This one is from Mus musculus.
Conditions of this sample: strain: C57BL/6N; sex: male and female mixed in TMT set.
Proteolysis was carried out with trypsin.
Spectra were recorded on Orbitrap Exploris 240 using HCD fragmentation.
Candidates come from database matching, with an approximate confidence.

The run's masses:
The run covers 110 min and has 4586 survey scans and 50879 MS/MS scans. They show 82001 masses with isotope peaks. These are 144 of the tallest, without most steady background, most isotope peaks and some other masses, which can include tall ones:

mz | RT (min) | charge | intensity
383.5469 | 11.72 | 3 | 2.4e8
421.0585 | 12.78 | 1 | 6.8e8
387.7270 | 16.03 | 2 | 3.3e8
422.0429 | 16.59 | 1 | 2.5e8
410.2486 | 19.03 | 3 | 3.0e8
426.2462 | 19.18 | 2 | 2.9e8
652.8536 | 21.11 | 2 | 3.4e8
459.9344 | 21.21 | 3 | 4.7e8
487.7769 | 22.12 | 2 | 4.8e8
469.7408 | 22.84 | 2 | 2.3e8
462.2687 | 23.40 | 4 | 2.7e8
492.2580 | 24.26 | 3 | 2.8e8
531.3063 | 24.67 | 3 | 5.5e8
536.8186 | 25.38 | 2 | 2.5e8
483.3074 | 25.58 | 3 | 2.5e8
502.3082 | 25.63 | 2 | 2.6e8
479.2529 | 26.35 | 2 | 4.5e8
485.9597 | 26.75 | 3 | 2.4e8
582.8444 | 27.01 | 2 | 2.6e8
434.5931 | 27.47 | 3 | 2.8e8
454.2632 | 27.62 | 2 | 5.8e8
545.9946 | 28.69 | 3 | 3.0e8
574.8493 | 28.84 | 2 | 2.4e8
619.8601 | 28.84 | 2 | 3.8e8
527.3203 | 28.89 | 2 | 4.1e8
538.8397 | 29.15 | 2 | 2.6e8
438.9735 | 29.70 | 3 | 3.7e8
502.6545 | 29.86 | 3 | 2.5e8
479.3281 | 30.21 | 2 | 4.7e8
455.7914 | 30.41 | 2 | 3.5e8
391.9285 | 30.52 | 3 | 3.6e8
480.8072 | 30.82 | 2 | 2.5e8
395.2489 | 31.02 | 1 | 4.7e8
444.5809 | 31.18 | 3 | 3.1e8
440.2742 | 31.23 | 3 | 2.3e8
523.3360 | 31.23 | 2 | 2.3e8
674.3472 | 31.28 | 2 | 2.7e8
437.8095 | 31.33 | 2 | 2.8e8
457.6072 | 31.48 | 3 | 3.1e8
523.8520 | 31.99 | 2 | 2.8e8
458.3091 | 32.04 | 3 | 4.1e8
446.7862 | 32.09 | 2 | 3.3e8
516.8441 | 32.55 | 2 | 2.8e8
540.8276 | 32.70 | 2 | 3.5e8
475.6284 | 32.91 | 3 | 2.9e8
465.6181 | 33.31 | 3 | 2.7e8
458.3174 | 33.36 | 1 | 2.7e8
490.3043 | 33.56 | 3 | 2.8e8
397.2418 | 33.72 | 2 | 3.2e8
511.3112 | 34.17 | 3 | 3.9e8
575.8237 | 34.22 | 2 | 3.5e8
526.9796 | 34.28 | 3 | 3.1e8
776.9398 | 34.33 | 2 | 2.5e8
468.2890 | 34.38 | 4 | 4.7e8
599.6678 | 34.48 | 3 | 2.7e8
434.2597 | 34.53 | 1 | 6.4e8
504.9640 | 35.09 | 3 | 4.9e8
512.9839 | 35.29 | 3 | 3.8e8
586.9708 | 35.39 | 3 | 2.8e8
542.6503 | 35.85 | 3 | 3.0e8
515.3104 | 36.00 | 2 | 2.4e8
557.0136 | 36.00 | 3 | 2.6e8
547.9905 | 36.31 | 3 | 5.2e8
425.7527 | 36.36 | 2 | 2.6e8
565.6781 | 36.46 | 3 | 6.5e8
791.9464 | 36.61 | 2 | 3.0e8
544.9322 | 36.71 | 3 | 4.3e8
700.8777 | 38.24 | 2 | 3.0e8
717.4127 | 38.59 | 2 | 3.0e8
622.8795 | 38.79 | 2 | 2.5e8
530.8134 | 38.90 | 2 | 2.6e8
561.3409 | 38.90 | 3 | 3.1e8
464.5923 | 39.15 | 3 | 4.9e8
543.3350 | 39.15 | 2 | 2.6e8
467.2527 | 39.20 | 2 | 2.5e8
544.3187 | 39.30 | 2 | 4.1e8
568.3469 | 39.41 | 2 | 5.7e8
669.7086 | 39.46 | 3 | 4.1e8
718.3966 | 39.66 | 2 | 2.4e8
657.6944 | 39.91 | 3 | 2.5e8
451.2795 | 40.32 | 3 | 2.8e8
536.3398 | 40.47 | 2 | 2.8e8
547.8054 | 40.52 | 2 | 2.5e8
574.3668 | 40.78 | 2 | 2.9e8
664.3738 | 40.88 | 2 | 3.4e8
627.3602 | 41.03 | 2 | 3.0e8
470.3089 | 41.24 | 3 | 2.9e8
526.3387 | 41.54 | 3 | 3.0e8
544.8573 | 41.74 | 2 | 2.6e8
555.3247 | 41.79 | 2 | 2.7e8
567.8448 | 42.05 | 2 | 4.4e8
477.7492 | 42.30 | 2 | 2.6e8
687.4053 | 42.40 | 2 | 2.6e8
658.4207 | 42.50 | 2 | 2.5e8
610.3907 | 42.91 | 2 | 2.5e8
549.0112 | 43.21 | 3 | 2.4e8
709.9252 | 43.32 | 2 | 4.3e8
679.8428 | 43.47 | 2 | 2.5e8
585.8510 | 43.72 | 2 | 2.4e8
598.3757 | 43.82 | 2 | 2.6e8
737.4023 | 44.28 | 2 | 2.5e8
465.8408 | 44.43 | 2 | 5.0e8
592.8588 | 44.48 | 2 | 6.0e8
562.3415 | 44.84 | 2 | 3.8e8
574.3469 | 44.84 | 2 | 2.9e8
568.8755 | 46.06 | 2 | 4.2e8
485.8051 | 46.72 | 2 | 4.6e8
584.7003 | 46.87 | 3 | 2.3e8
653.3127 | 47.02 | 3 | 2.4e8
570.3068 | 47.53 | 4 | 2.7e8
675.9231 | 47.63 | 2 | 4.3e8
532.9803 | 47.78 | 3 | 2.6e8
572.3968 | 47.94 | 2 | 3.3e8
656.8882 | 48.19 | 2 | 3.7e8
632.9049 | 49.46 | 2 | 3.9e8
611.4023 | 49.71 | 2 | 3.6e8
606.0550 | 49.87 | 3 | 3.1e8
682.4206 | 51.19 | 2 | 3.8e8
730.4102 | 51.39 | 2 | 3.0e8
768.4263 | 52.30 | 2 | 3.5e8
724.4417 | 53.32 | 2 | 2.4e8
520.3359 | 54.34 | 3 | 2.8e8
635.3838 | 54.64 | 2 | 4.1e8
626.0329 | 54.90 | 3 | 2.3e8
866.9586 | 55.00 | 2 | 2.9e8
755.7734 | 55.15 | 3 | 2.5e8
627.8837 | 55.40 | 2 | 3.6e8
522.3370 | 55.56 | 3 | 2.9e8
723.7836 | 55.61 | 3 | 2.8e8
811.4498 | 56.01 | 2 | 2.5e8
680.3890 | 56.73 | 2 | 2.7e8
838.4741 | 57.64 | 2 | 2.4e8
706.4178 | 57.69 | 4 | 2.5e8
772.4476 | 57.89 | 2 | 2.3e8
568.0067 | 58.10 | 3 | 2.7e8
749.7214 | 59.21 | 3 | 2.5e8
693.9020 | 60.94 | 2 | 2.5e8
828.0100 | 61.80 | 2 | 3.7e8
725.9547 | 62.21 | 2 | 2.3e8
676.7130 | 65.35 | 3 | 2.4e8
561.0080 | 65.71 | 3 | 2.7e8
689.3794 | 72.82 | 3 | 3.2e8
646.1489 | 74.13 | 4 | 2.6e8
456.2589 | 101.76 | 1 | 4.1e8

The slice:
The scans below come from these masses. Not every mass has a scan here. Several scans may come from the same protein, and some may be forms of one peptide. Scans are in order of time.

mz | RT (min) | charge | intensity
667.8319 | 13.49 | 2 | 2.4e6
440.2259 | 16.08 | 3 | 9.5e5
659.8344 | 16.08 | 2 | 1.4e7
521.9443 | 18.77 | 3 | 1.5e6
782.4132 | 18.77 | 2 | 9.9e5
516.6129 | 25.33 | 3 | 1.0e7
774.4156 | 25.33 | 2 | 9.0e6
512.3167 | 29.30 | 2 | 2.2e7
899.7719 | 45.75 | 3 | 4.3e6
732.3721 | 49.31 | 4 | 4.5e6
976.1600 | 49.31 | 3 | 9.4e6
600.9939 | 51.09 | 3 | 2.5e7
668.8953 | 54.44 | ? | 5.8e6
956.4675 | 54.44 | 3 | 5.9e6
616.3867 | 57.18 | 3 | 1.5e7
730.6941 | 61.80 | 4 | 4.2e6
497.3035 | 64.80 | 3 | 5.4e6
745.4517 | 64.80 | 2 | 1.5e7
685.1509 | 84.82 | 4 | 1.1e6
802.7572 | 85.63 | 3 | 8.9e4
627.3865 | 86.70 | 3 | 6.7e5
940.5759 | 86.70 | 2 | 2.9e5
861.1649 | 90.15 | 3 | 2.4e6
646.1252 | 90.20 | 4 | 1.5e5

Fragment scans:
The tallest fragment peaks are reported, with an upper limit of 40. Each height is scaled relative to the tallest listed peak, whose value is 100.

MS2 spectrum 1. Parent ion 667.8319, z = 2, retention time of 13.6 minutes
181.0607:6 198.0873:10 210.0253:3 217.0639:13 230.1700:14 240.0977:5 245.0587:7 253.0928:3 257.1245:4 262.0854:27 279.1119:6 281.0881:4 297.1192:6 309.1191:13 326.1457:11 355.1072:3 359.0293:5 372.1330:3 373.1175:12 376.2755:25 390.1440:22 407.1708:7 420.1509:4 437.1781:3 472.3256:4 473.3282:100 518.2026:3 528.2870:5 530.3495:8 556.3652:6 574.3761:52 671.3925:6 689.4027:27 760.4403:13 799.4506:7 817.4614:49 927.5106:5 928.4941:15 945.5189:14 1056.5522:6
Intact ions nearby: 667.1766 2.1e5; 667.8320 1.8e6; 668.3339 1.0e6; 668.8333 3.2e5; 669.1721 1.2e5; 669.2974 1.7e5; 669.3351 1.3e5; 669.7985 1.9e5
Sequence: M[+15.9949]NQQGADTPK[+229.1629] (0.99)
Source protein: SEC14-like protein 2 (Sec14l2, Q99J08)
Assigned peaks: y(1)+ 376.2755, y(2)+ 473.3282, y(3)+ 574.3761, y(4)+ 689.4027, y(5)+ 760.4403, y(6)+ 817.4614, y(7)+ 945.5189, b(2)+ 262.0854, b(3)+ 390.1440, b(4)+ 518.2026, y(3)-H2O+ 556.3652, y(4)-H2O+ 671.3925, y(6)-H2O+ 799.4506, y(7)-H2O+ 927.5106, y(7)-NH3+ 928.4941, y(8)-NH3+ 1056.5522, y(8)-H2O++ 528.2870, b(2)-CH4SO+ 198.0873, b(2)-NH3+ 245.0587, b(3)-CH4SO+ 326.1457, b(3)-H2O+ 372.1330, b(3)-NH3+ 373.1175, internal-QQ 257.1245, whole tag 230.1700

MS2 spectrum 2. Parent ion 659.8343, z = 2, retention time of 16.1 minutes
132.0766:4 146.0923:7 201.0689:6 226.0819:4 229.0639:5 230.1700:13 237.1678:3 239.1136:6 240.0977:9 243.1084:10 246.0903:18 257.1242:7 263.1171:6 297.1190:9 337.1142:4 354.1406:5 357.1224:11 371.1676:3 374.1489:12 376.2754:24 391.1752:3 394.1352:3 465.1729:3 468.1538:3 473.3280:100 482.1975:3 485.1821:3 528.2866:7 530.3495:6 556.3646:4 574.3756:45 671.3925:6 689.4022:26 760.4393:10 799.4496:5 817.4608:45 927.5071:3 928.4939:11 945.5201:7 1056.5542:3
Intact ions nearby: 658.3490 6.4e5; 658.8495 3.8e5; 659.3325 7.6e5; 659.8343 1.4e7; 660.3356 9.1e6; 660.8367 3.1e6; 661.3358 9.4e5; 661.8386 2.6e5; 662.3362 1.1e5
Against scan 1, this peptide measures about 16.00 Da lighter. Recurring here: scan 1's y(1)+, y(2)+, y(3)+, y(4)+, y(5)+, y(6)+ and y(7)+. Shifted by that mass: that scan's b(2)+ to 246.0903, b(3)+ to 374.1489.
Sequence: MNQQGADTPK[+229.1629] (0.99)
Source protein: SEC14-like protein 2 (Sec14l2, Q99J08)
Assigned peaks: y(1)+ 376.2754, y(2)+ 473.3280, y(3)+ 574.3756, y(4)+ 689.4022, y(5)+ 760.4393, y(6)+ 817.4608, y(7)+ 945.5201, b(2)+ 246.0903, b(3)+ 374.1489, y(3)-H2O+ 556.3646, y(4)-H2O+ 671.3925, y(6)-H2O+ 799.4496, y(7)-H2O+ 927.5071, y(7)-NH3+ 928.4939, y(8)-NH3+ 1056.5542, y(8)-H2O++ 528.2866, b(2)-NH3+ 229.0639, b(3)-NH3+ 357.1224, b(4)-NH3+ 485.1821, internal-NQ 243.1084, internal-QQ 257.1242, internal-NQQ 371.1676, whole tag 230.1700

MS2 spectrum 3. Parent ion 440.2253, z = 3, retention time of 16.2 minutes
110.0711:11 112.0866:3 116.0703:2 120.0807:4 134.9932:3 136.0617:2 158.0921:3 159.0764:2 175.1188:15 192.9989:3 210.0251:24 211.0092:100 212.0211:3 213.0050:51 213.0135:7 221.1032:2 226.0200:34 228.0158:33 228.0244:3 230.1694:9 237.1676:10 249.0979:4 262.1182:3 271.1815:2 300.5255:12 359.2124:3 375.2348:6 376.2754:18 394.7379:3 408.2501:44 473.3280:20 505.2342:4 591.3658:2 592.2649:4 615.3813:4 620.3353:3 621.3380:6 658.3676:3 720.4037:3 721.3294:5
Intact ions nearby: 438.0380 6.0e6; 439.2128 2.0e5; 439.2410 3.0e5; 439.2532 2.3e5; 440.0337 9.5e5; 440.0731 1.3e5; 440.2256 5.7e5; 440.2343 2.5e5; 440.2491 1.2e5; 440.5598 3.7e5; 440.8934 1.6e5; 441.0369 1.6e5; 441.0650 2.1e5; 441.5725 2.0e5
Sequence: MNQQGADTPK[+229.1629] (0.25)
Source protein: SEC14-like protein 2 (Sec14l2, Q99J08), if the peptide is right
Assigned peaks: y(1)+ 376.2754, y(2)+ 473.3280, y(2)++ 237.1676, whole tag 230.1694

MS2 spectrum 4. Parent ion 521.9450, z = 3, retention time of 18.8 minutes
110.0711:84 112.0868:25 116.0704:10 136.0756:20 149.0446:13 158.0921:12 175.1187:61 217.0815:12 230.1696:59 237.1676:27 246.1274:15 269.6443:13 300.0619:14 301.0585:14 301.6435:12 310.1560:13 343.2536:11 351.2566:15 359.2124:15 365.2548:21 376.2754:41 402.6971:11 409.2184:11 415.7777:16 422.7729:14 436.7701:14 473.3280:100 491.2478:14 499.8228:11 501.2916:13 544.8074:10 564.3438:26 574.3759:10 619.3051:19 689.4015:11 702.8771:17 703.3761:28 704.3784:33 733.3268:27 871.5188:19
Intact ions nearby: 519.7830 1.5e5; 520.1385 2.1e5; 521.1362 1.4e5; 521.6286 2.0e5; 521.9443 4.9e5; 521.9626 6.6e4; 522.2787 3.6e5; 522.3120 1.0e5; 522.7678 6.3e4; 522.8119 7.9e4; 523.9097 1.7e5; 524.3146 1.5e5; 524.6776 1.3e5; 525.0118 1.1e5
Relative to scan 1, this peptide measures about 229.16 Da heavier. Shared peaks include scan 1's y(1)+, y(2)+, y(3)+ and y(4)+. Moved by the same mass: that scan's b(2)+ to 491.2478, b(3)+ to 619.3051.
Sequence: [+229.1629]-M[+15.9949]NQQGADTPK[+229.1629] (0.99)
Source protein: SEC14-like protein 2 (Sec14l2, Q99J08)
Assigned peaks: y(1)+ 376.2754, y(2)+ 473.3280, y(2)++ 237.1676, y(3)+ 574.3759, y(4)+ 689.4015, b(2)+ 491.2478, b(3)+ 619.3051, whole tag 230.1696

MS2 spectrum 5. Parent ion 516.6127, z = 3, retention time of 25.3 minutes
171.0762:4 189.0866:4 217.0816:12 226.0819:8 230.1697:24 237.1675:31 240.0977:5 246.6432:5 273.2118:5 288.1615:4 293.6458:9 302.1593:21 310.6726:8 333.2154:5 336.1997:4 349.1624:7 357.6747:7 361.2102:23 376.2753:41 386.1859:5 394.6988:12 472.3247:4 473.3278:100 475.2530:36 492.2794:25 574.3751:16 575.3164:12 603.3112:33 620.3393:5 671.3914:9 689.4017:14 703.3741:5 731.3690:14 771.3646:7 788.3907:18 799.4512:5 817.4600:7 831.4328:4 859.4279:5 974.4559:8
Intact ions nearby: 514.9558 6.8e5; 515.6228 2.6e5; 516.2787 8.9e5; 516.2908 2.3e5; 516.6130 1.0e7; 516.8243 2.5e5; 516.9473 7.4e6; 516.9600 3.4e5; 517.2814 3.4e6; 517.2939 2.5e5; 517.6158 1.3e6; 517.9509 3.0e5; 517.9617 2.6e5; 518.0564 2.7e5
Compared with scan 2, this peptide measures about 229.16 Da heavier. Recurring here: scan 2's y(1)+, y(2)+, y(3)+, y(4)+ and y(6)+. Moved by the same mass: scan 2's b(2)+ to 475.2530, b(3)+ to 603.3112.
Sequence: [+229.1629]-MNQQGADTPK[+229.1629] (0.99)
Source protein: SEC14-like protein 2 (Sec14l2, Q99J08)
Assigned peaks: y(1)+ 376.2753, y(2)+ 473.3278, y(2)++ 237.1675, y(3)+ 574.3751, y(4)+ 689.4017, y(6)+ 817.4600, b(1)+ 361.2102, b(2)+ 475.2530, b(3)+ 603.3112, b(4)+ 731.3690, b(5)+ 788.3907, b(6)+ 859.4279, b(7)+ 974.4559, y(4)-H2O+ 671.3914, y(4)-H2O++ 336.1997, y(6)-H2O+ 799.4512, b(5)-NH3+ 771.3646, a(1)+ 333.2154, a(3)+ 575.3164, a(4)+ 703.3741, a(6)+ 831.4328, internal-DT-CO 189.0866, internal-DT 217.0816, whole tag 230.1697

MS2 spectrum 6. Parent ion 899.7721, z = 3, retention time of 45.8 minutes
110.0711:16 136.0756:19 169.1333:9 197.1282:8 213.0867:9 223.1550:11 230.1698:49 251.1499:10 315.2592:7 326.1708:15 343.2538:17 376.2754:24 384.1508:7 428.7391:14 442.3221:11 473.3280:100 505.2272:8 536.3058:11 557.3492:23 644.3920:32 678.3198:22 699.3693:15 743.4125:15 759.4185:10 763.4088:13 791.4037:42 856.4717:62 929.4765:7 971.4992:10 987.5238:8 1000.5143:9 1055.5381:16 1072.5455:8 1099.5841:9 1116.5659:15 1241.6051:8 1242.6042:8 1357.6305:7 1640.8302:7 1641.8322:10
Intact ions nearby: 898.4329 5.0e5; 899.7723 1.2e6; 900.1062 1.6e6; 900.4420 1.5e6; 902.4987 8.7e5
Sequence: HISPDQLPVEYGGTMTDPDGNPK[+229.1629] (0.99)
Source protein: SEC14-like protein 2 (Sec14l2, Q99J08)
Assigned peaks: y(1)+ 376.2754, y(2)+ 473.3280, y(4)+ 644.3920, y(5)+ 759.4185, y(6)+ 856.4717, y(6)++ 428.7391, y(7)+ 971.4992, y(8)+ 1072.5455, b(2)+ 251.1499, b(6)+ 678.3198, b(7)+ 791.4037, b(9)+ 987.5238, b(10)+ 1116.5659, a(2)+ 223.1550, a(7)+ 763.4088, internal-PV-CO 169.1333, internal-PV 197.1282, internal-PD 213.0867, internal-PVE 326.1708, internal-PDGN 384.1508, imm. H 110.0711, imm. Y 136.0756, whole tag 230.1698

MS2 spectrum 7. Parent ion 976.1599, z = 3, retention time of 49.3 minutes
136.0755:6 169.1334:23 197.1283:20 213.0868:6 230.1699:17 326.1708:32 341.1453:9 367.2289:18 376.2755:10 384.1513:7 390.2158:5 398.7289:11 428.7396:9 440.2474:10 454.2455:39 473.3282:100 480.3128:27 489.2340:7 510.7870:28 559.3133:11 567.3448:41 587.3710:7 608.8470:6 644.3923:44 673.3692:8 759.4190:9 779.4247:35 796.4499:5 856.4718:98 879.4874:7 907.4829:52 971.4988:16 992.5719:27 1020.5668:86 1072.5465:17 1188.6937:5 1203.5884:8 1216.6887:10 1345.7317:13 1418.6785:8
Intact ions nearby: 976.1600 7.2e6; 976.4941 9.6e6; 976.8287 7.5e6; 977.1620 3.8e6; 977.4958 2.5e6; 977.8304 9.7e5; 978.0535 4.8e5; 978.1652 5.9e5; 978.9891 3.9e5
Relative to scan 6, the neutral mass is about 229.16 Da heavier. Recurring here: scan 6's y(1)+, y(2)+, y(4)+, y(5)+, y(6)+, y(6)++, y(7)+ and y(8)+. Shifted by that mass: scan 6's b(2)+ to 480.3128, b(6)+ to 907.4829, b(7)+ to 1020.5668, b(9)+ to 1216.6887, b(10)+ to 1345.7317.
Sequence: [+229.1629]-HISPDQLPVEYGGTMTDPDGNPK[+229.1629] (0.99)
Source protein: SEC14-like protein 2 (Sec14l2, Q99J08)
Assigned peaks: y(1)+ 376.2755, y(2)+ 473.3282, y(3)+ 587.3710, y(4)+ 644.3923, y(5)+ 759.4190, y(6)+ 856.4718, y(6)++ 428.7396, y(7)+ 971.4988, y(8)+ 1072.5465, y(9)+ 1203.5884, y(12)+ 1418.6785, b(1)+ 367.2289, b(2)+ 480.3128, b(3)+ 567.3448, b(5)+ 779.4247, b(5)++ 390.2158, b(6)+ 907.4829, b(6)++ 454.2455, b(7)+ 1020.5668, b(7)++ 510.7870, b(8)++ 559.3133, b(9)+ 1216.6887, b(9)++ 608.8470, b(10)+ 1345.7317, b(10)++ 673.3692, a(6)+ 879.4874, a(7)+ 992.5719, a(9)+ 1188.6937, internal-PV-CO 169.1334, internal-PV 197.1283, internal-PD 213.0868, internal-PVE 326.1708, internal-PDQ 341.1453, internal-PDGN 384.1513, internal-PVEY 489.2340, imm. Y 136.0755, whole tag 230.1699

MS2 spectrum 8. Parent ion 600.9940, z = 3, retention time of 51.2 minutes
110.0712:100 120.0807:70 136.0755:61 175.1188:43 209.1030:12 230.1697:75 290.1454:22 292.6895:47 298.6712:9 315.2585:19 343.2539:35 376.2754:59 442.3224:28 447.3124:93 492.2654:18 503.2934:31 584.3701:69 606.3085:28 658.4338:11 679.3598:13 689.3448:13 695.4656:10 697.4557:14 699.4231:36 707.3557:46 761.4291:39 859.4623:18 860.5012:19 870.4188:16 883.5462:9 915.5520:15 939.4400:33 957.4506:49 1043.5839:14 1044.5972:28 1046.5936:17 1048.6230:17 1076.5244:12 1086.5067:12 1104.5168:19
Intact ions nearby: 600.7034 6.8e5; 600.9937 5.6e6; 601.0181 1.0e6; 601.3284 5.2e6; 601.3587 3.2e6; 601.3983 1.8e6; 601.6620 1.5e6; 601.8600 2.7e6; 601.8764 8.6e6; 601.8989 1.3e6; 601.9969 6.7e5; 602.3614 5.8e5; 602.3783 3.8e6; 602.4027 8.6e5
Sequence: [+229.1629]-FDNTYSFIHAK[+229.1629] (0.99)
Source protein: SEC14-like protein 2 (Sec14l2, Q99J08)
Assigned peaks: y(1)+ 376.2754, y(2)+ 447.3124, y(3)+ 584.3701, y(3)++ 292.6895, y(4)+ 697.4557, b(2)+ 492.2654, b(3)+ 606.3085, b(4)+ 707.3557, b(5)+ 870.4188, b(6)+ 957.4506, b(7)+ 1104.5168, b(4)-H2O+ 689.3448, b(6)-H2O+ 939.4400, b(7)-H2O+ 1086.5067, a(4)+ 679.3598, a(7)+ 1076.5244, internal-HA 209.1030, imm. H 110.0712, imm. F 120.0807, imm. Y 136.0755, whole tag 230.1697
Probable co-eluting peptide: [+229.1629]-LVPVGYGIR (2+), giving y(1)+ 175.1188, b(2)+ 442.3224, b(5)+ 695.4656, y(7)+ 761.4291, y(8)+ 860.5012, b(7)+ 915.5520

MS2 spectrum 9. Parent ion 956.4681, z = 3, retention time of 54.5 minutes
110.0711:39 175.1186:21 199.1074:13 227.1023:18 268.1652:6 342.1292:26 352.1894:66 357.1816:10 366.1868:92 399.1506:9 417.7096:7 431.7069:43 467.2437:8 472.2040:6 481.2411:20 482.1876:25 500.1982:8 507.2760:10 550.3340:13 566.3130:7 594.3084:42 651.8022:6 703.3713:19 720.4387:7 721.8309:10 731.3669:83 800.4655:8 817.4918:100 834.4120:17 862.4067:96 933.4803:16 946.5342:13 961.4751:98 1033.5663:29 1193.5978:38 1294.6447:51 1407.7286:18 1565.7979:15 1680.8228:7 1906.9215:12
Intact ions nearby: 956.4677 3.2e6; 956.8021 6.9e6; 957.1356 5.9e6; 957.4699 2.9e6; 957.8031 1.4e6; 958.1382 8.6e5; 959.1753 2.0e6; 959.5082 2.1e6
Sequence: [+229.1629]-YNSHMVPEDGTLTC[+57.0215]SEPGIYVLR (0.99)
Source protein: SEC14-like protein 2 (Sec14l2, Q99J08)
Assigned peaks: y(1)+ 175.1186, y(4)+ 550.3340, y(6)+ 720.4387, y(7)+ 817.4918, y(8)+ 946.5342, y(9)+ 1033.5663, y(10)+ 1193.5978, y(11)+ 1294.6447, y(12)+ 1407.7286, y(14)+ 1565.7979, y(15)+ 1680.8228, y(17)+ 1906.9215, b(2)+ 507.2760, b(3)+ 594.3084, b(4)+ 731.3669, b(4)++ 366.1868, b(5)+ 862.4067, b(5)++ 431.7069, b(6)+ 961.4751, b(6)++ 481.2411, b(9)++ 651.8022, y(7)-NH3+ 800.4655, b(4)-H2O++ 357.1816, b(11)-H2O++ 721.8309, a(3)+ 566.3130, a(4)+ 703.3713, a(5)+ 834.4120, a(6)+ 933.4803, internal-PE-CO 199.1074, internal-PE 227.1023, internal-PGI 268.1652, internal-PED 342.1292, internal-PEDG 399.1506, internal-PEDGT 500.1982, imm. H 110.0711

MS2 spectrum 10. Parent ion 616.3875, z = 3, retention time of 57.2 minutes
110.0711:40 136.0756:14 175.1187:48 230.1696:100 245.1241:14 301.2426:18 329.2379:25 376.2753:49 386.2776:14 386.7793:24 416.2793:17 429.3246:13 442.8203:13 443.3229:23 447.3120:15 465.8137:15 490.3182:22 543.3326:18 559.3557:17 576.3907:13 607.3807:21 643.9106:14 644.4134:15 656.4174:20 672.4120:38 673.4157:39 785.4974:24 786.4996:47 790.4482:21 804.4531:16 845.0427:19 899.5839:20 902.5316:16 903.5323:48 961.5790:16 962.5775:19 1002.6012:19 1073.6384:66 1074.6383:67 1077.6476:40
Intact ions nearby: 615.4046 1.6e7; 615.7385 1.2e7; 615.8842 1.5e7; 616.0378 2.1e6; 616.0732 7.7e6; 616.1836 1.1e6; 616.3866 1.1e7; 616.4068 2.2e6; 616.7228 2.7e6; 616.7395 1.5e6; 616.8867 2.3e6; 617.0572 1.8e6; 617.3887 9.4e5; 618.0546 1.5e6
Sequence: [+229.1629]-K[+229.1629]IMVLGANWK[+229.1629] (0.90)
Source protein: SEC14-like protein 2 (Sec14l2, Q99J08)
Assigned peaks: y(1)+ 376.2753, y(5)+ 804.4531, b(3)++ 416.2793, b(4)++ 465.8137, whole tag 230.1696
Probable co-eluting peptide: [+229.1629]-VLTEIIASR (2+), giving y(1)+ 175.1187, y(5)+ 559.3557, b(4)+ 672.4120, b(5)+ 785.4974, y(8)+ 902.5316

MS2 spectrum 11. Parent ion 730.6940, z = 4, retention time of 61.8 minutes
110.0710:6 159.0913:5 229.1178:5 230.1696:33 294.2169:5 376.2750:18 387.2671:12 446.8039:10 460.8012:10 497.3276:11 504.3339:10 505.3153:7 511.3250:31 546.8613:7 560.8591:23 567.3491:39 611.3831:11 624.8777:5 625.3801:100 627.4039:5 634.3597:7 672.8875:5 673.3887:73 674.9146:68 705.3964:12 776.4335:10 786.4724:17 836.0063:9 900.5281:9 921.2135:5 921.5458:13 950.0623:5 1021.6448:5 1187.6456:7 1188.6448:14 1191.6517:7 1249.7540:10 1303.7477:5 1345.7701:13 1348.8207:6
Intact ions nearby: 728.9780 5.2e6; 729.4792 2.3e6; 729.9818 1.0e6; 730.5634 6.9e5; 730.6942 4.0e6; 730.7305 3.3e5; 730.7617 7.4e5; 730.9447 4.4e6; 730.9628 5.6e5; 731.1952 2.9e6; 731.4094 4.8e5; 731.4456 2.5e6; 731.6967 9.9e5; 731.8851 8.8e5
Sequence: [+229.1629]-K[+229.1629]VSFTVEVLLPDK[+229.1629]AAEEK[+229.1629] (0.99)
Source protein: SEC14-like protein 2 (Sec14l2, Q99J08)
Assigned peaks: y(1)+ 376.2750, y(2)+ 505.3153, y(3)+ 634.3597, y(4)+ 705.3964, y(5)+ 776.4335, y(6)++ 567.3491, y(8)+ 1345.7701, y(8)++ 673.3887, y(10)++ 786.4724, y(11)++ 836.0063, y(12)++ 900.5281, y(13)++ 950.0623, b(1)++ 294.2169, b(3)++ 387.2671, b(4)++ 460.8012, b(5)+ 1021.6448, b(5)++ 511.3250, b(6)++ 560.8591, b(7)+ 1249.7540, b(7)++ 625.3801, b(8)+ 1348.8207, b(8)++ 674.9146, internal-VE 229.1178, whole tag 230.1696

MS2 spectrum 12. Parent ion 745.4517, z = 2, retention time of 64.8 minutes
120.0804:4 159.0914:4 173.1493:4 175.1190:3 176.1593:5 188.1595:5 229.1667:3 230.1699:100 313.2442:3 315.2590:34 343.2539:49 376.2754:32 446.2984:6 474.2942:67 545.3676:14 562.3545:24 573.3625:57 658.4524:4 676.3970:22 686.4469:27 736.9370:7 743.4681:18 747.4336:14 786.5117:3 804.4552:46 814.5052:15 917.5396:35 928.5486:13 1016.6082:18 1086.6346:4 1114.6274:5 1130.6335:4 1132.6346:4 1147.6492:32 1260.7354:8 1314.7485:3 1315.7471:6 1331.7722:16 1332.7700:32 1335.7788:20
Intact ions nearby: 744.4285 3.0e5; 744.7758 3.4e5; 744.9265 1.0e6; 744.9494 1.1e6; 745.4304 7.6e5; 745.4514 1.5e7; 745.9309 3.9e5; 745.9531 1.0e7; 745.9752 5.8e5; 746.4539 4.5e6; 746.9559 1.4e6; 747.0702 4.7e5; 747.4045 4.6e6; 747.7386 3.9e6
Sequence: [+229.1629]-IMVLGANWK[+229.1629] (0.99)
Source protein: SEC14-like protein 2 (Sec14l2, Q99J08)
Assigned peaks: y(1)+ 376.2754, y(2)+ 562.3545, y(3)+ 676.3970, y(4)+ 747.4336, y(5)+ 804.4552, y(6)+ 917.5396, y(7)+ 1016.6082, y(8)+ 1147.6492, b(1)+ 343.2539, b(2)+ 474.2942, b(3)+ 573.3625, b(4)+ 686.4469, b(5)+ 743.4681, b(6)+ 814.5052, b(7)+ 928.5486, b(8)+ 1114.6274, a(1)+ 315.2590, a(2)+ 446.2984, a(3)+ 545.3676, a(4)+ 658.4524, a(6)+ 786.5117, a(8)+ 1086.6346, precursor-NH3++ 736.9370, imm. W 159.0914, whole tag 230.1699

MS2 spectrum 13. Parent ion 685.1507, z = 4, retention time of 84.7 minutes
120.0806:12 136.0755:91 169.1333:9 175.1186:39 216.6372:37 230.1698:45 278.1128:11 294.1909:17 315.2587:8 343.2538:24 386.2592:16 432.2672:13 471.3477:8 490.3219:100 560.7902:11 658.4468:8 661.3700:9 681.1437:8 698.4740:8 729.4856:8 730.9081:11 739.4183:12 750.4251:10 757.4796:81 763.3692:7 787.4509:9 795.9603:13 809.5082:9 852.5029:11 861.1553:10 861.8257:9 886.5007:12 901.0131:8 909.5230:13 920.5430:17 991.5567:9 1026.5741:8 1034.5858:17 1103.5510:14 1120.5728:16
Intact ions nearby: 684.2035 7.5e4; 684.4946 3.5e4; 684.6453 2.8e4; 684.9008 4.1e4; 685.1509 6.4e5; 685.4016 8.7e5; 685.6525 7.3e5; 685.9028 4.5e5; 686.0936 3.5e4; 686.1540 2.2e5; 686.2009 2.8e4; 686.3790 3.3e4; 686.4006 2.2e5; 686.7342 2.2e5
Sequence: [+229.1629]-LFPVAYNLIK[+229.1629]PFLSEDTRR (0.99)
Source protein: SEC14-like protein 2 (Sec14l2, Q99J08)
Assigned peaks: y(1)+ 175.1186, y(3)+ 432.2672, y(3)++ 216.6372, y(6)+ 763.3692, y(9)+ 1120.5728, y(9)++ 560.7902, y(10)++ 739.4183, y(11)++ 795.9603, y(12)++ 852.5029, y(13)++ 909.5230, y(15)++ 1026.5741, b(1)+ 343.2538, b(2)+ 490.3219, b(5)+ 757.4796, b(6)+ 920.5430, b(7)+ 1034.5858, b(10)++ 809.5082, y(9)-NH3+ 1103.5510, y(10)-NH3++ 730.9081, y(11)-NH3++ 787.4509, y(13)-NH3++ 901.0131, a(1)+ 315.2587, a(5)+ 729.4856, internal-YN 278.1128, internal-IK[+229.1629] 471.3477, internal-NLIK[+229.1629] 698.4740, imm. F 120.0806, imm. Y 136.0755, whole tag 230.1698

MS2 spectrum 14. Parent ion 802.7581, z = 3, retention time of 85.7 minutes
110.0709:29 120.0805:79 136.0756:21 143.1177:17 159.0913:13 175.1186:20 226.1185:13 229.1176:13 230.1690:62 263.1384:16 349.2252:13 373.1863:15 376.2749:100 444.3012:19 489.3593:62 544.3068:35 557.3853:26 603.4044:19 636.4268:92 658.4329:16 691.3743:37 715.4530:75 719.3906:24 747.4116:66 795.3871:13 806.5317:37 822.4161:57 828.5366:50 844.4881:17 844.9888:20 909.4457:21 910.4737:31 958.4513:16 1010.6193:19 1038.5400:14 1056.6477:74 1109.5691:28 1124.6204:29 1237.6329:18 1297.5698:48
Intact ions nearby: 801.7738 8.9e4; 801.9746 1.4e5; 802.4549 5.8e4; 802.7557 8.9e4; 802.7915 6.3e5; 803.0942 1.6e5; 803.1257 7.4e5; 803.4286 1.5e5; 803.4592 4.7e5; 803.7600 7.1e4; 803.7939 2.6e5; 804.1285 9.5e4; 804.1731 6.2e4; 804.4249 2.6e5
Sequence: [+229.1629]-WQFMSEGSDVGFGIFLK[+229.1629] (0.99)
Source protein: SEC14-like protein 2 (Sec14l2, Q99J08)
Assigned peaks: y(1)+ 376.2749, y(2)+ 489.3593, y(3)+ 636.4268, y(5)+ 806.5317, y(7)+ 1010.6193, b(2)+ 544.3068, b(3)+ 691.3743, b(4)+ 822.4161, b(5)+ 909.4457, b(9)+ 1297.5698, imm. F 120.0805, imm. W 159.0913, whole tag 230.1690
Probable co-eluting peptide: [+229.1629]-TLLTGLLDLQAQYPQFISR (3+), giving y(1)+ 175.1186, b(2)+ 444.3012, b(3)+ 557.3853, b(4)+ 658.4329, b(5)+ 715.4530, y(6)+ 747.4116, b(6)+ 828.5366, y(7)+ 910.4737, y(8)+ 1038.5400, b(8)+ 1056.6477, y(9)+ 1109.5691, y(10)+ 1237.6329

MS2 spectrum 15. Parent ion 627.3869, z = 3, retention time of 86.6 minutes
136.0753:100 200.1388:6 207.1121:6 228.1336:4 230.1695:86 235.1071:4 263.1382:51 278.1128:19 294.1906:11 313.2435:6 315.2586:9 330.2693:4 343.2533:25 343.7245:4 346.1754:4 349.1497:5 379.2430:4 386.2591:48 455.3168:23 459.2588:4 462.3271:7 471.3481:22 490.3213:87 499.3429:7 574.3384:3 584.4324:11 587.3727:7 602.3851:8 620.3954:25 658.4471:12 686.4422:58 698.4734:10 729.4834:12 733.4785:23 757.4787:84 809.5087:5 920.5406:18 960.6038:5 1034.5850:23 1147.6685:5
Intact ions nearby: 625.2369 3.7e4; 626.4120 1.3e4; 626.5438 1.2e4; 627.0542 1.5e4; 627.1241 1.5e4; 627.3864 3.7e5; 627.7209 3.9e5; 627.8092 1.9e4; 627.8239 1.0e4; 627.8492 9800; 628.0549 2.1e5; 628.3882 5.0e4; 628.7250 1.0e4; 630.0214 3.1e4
Against scan 13, this peptide measures about 857.43 Da lighter. Shared peaks include that scan's b(1)+, b(2)+, b(5)+, b(6)+, b(7)+ and b(10)++. Moved by the same mass: scan 13's y(9)+ to 263.1382 (y(2)+ here).
Sequence: [+229.1629]-LFPVAYNLIK[+229.1629]PF (0.99)
Source protein: SEC14-like protein 2 (Sec14l2, Q99J08)
Assigned peaks: y(2)+ 263.1382, y(3)+ 620.3954, y(4)+ 733.4785, y(6)+ 960.6038, b(1)+ 343.2533, b(2)+ 490.3213, b(3)+ 587.3727, b(4)+ 686.4422, b(5)+ 757.4787, b(6)+ 920.5406, b(7)+ 1034.5850, b(8)+ 1147.6685, b(10)++ 809.5087, y(3)-H2O+ 602.3851, a(1)+ 315.2586, a(2)+ 462.3271, a(4)+ 658.4471, a(5)+ 729.4834, internal-NL-CO 200.1388, internal-AY-CO 207.1121, internal-NL 228.1336, internal-AY 235.1071, internal-YN 278.1128, internal-AYN 349.1497, internal-K[+229.1629]P 455.3168, internal-IK[+229.1629] 471.3481, internal-LIK[+229.1629] 584.4324, internal-NLIK[+229.1629] 698.4734, imm. Y 136.0753, whole tag 230.1695

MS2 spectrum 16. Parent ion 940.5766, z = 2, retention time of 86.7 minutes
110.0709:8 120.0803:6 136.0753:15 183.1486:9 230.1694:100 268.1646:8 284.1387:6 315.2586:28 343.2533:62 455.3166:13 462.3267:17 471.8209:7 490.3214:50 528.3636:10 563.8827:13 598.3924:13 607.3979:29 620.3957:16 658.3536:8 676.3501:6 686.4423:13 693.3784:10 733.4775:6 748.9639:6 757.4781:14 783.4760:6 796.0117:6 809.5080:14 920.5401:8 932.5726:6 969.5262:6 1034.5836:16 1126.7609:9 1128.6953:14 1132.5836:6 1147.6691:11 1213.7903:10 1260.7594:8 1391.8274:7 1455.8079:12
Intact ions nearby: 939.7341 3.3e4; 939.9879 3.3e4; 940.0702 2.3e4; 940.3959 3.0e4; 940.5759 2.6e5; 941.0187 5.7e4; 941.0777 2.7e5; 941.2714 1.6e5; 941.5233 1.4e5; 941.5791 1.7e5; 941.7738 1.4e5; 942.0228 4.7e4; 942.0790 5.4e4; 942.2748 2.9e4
Same neutral mass as scan 15, in a different charge state and at about the same time. Shared peaks include that scan's b(4)+, b(5)+, b(6)+, b(7)+, b(8)+, b(10)++, y(3)+ and y(4)+.
Sequence: [+229.1629]-LFPVAYNLIK[+229.1629]PF (0.99)
Source protein: SEC14-like protein 2 (Sec14l2, Q99J08)
Assigned peaks: y(3)+ 620.3957, y(4)+ 733.4775, b(1)+ 343.2533, b(2)+ 490.3214, b(4)+ 686.4423, b(5)+ 757.4781, b(6)+ 920.5401, b(7)+ 1034.5836, b(8)+ 1147.6691, b(9)+ 1260.7594, b(10)++ 809.5080, a(1)+ 315.2586, a(2)+ 462.3267, internal-PVA 268.1646, internal-K[+229.1629]P 455.3166, internal-PVAYNL 658.3536, imm. F 120.0803, imm. Y 136.0753, whole tag 230.1694

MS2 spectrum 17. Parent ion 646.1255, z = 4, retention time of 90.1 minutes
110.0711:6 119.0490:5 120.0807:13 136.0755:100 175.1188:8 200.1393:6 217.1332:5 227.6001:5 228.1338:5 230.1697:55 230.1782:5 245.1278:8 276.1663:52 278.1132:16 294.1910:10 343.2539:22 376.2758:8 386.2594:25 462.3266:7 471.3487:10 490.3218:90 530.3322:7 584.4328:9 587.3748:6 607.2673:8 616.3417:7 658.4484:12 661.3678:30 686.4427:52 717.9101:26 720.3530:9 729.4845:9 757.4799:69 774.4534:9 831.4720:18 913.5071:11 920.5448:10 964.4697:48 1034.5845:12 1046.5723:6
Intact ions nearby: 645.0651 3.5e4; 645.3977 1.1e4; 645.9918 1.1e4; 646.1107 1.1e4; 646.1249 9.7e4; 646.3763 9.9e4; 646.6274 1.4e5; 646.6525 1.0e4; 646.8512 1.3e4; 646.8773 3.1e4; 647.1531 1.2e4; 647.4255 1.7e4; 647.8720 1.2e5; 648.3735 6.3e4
Compared with scan 13, the neutral mass is about 156.10 Da lighter. Shared peaks include scan 13's b(1)+, b(2)+, b(5)+, b(6)+, b(7)+ and y(1)+. Moved by the same mass, divided by the ion's charge: that scan's y(3)+ to 276.1663 (y(2)+ here), y(6)+ to 607.2673 (y(5)+ here), y(9)+ to 964.4697 (y(8)+ here), y(10)++ to 661.3678 (y(9)++ here), y(11)++ to 717.9101 (y(10)++ here).
Sequence: [+229.1629]-LFPVAYNLIK[+229.1629]PFLSEDTR (0.99)
Source protein: SEC14-like protein 2 (Sec14l2, Q99J08)
Assigned peaks: y(1)+ 175.1188, y(2)+ 276.1663, y(5)+ 607.2673, y(6)+ 720.3530, y(8)+ 964.4697, y(9)++ 661.3678, y(10)++ 717.9101, y(11)++ 774.4534, y(12)++ 831.4720, b(1)+ 343.2539, b(2)+ 490.3218, b(3)+ 587.3748, b(4)+ 686.4427, b(5)+ 757.4799, b(6)+ 920.5448, b(7)+ 1034.5845, a(2)+ 462.3266, a(4)+ 658.4484, a(5)+ 729.4845, internal-NL-CO 200.1393, internal-FP-CO 217.1332, internal-NL 228.1338, internal-FP 245.1278, internal-YN 278.1132, internal-IK[+229.1629] 471.3487, internal-LIK[+229.1629] 584.4328, imm. F 120.0807, imm. Y 136.0755, whole tag 230.1697

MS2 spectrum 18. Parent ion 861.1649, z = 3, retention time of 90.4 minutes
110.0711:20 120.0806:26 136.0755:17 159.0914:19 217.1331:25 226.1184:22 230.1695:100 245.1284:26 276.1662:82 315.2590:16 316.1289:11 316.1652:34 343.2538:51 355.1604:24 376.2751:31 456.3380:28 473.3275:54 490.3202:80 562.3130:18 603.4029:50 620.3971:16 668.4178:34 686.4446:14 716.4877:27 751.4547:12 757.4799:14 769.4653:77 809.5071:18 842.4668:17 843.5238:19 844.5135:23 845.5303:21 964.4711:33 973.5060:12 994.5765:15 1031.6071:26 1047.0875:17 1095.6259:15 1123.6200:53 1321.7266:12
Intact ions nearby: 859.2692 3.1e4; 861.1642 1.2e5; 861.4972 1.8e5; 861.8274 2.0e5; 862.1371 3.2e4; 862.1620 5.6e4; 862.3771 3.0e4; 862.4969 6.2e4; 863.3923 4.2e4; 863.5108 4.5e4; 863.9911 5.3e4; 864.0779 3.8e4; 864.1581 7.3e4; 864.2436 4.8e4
The same neutral mass as scan 17, in a different charge state and at about the same time. Recurring here: scan 17's b(1)+, b(2)+, b(4)+, b(5)+, y(2)+ and y(8)+.
Sequence: [+229.1629]-LFPVAYNLIK[+229.1629]PFLSEDTR (0.90)
Source protein: SEC14-like protein 2 (Sec14l2, Q99J08)
Assigned peaks: y(2)+ 276.1662, y(8)+ 964.4711, y(9)+ 1321.7266, b(1)+ 343.2538, b(2)+ 490.3202, b(4)+ 686.4446, b(5)+ 757.4799, b(10)++ 809.5071, a(1)+ 315.2590, imm. F 120.0806, imm. Y 136.0755, whole tag 230.1695

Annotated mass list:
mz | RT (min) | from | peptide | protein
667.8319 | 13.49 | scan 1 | M[+15.9949]NQQGADTPK[+229.1629] | Sec14l2
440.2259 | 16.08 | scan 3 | MNQQGADTPK[+229.1629] (only a guess) | Sec14l2, if the peptide is right
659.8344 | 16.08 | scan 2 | MNQQGADTPK[+229.1629] | Sec14l2
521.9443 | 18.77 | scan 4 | [+229.1629]-M[+15.9949]NQQGADTPK[+229.1629] | Sec14l2
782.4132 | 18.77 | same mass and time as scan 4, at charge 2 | [+229.1629]-M[+15.9949]NQQGADTPK[+229.1629] | Sec14l2
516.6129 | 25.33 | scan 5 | [+229.1629]-MNQQGADTPK[+229.1629] | Sec14l2
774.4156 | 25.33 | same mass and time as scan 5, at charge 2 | [+229.1629]-MNQQGADTPK[+229.1629] | Sec14l2
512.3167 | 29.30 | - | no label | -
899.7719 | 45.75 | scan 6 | HISPDQLPVEYGGTMTDPDGNPK[+229.1629] | Sec14l2
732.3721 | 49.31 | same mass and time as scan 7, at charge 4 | [+229.1629]-HISPDQLPVEYGGTMTDPDGNPK[+229.1629] | Sec14l2
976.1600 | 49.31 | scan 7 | [+229.1629]-HISPDQLPVEYGGTMTDPDGNPK[+229.1629] | Sec14l2
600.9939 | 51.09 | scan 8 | [+229.1629]-FDNTYSFIHAK[+229.1629] | Sec14l2
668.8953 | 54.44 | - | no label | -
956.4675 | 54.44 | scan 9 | [+229.1629]-YNSHMVPEDGTLTC[+57.0215]SEPGIYVLR | Sec14l2
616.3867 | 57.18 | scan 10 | [+229.1629]-K[+229.1629]IMVLGANWK[+229.1629] | Sec14l2
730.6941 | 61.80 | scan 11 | [+229.1629]-K[+229.1629]VSFTVEVLLPDK[+229.1629]AAEEK[+229.1629] | Sec14l2
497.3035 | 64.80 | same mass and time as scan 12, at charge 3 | [+229.1629]-IMVLGANWK[+229.1629] | Sec14l2
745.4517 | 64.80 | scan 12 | [+229.1629]-IMVLGANWK[+229.1629] | Sec14l2
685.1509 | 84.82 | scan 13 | [+229.1629]-LFPVAYNLIK[+229.1629]PFLSEDTRR | Sec14l2
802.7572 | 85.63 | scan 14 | [+229.1629]-WQFMSEGSDVGFGIFLK[+229.1629] | Sec14l2
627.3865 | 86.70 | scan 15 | [+229.1629]-LFPVAYNLIK[+229.1629]PF | Sec14l2
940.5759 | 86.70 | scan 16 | [+229.1629]-LFPVAYNLIK[+229.1629]PF | Sec14l2
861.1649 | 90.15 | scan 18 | [+229.1629]-LFPVAYNLIK[+229.1629]PFLSEDTR | Sec14l2
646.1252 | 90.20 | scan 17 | [+229.1629]-LFPVAYNLIK[+229.1629]PFLSEDTR | Sec14l2

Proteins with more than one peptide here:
- Scans 1, 2, 4, 5, 6, 7, 8, 9, 10, 11, 12, 13, 14, 15, 16, 17 and 18: 11 peptides of SEC14-like protein 2 (Sec14l2, Q99J08). These scans cover residues 197-225, 231-253, 305-321 and 342-403 of its 403 residues. Scan 3 may belong here too.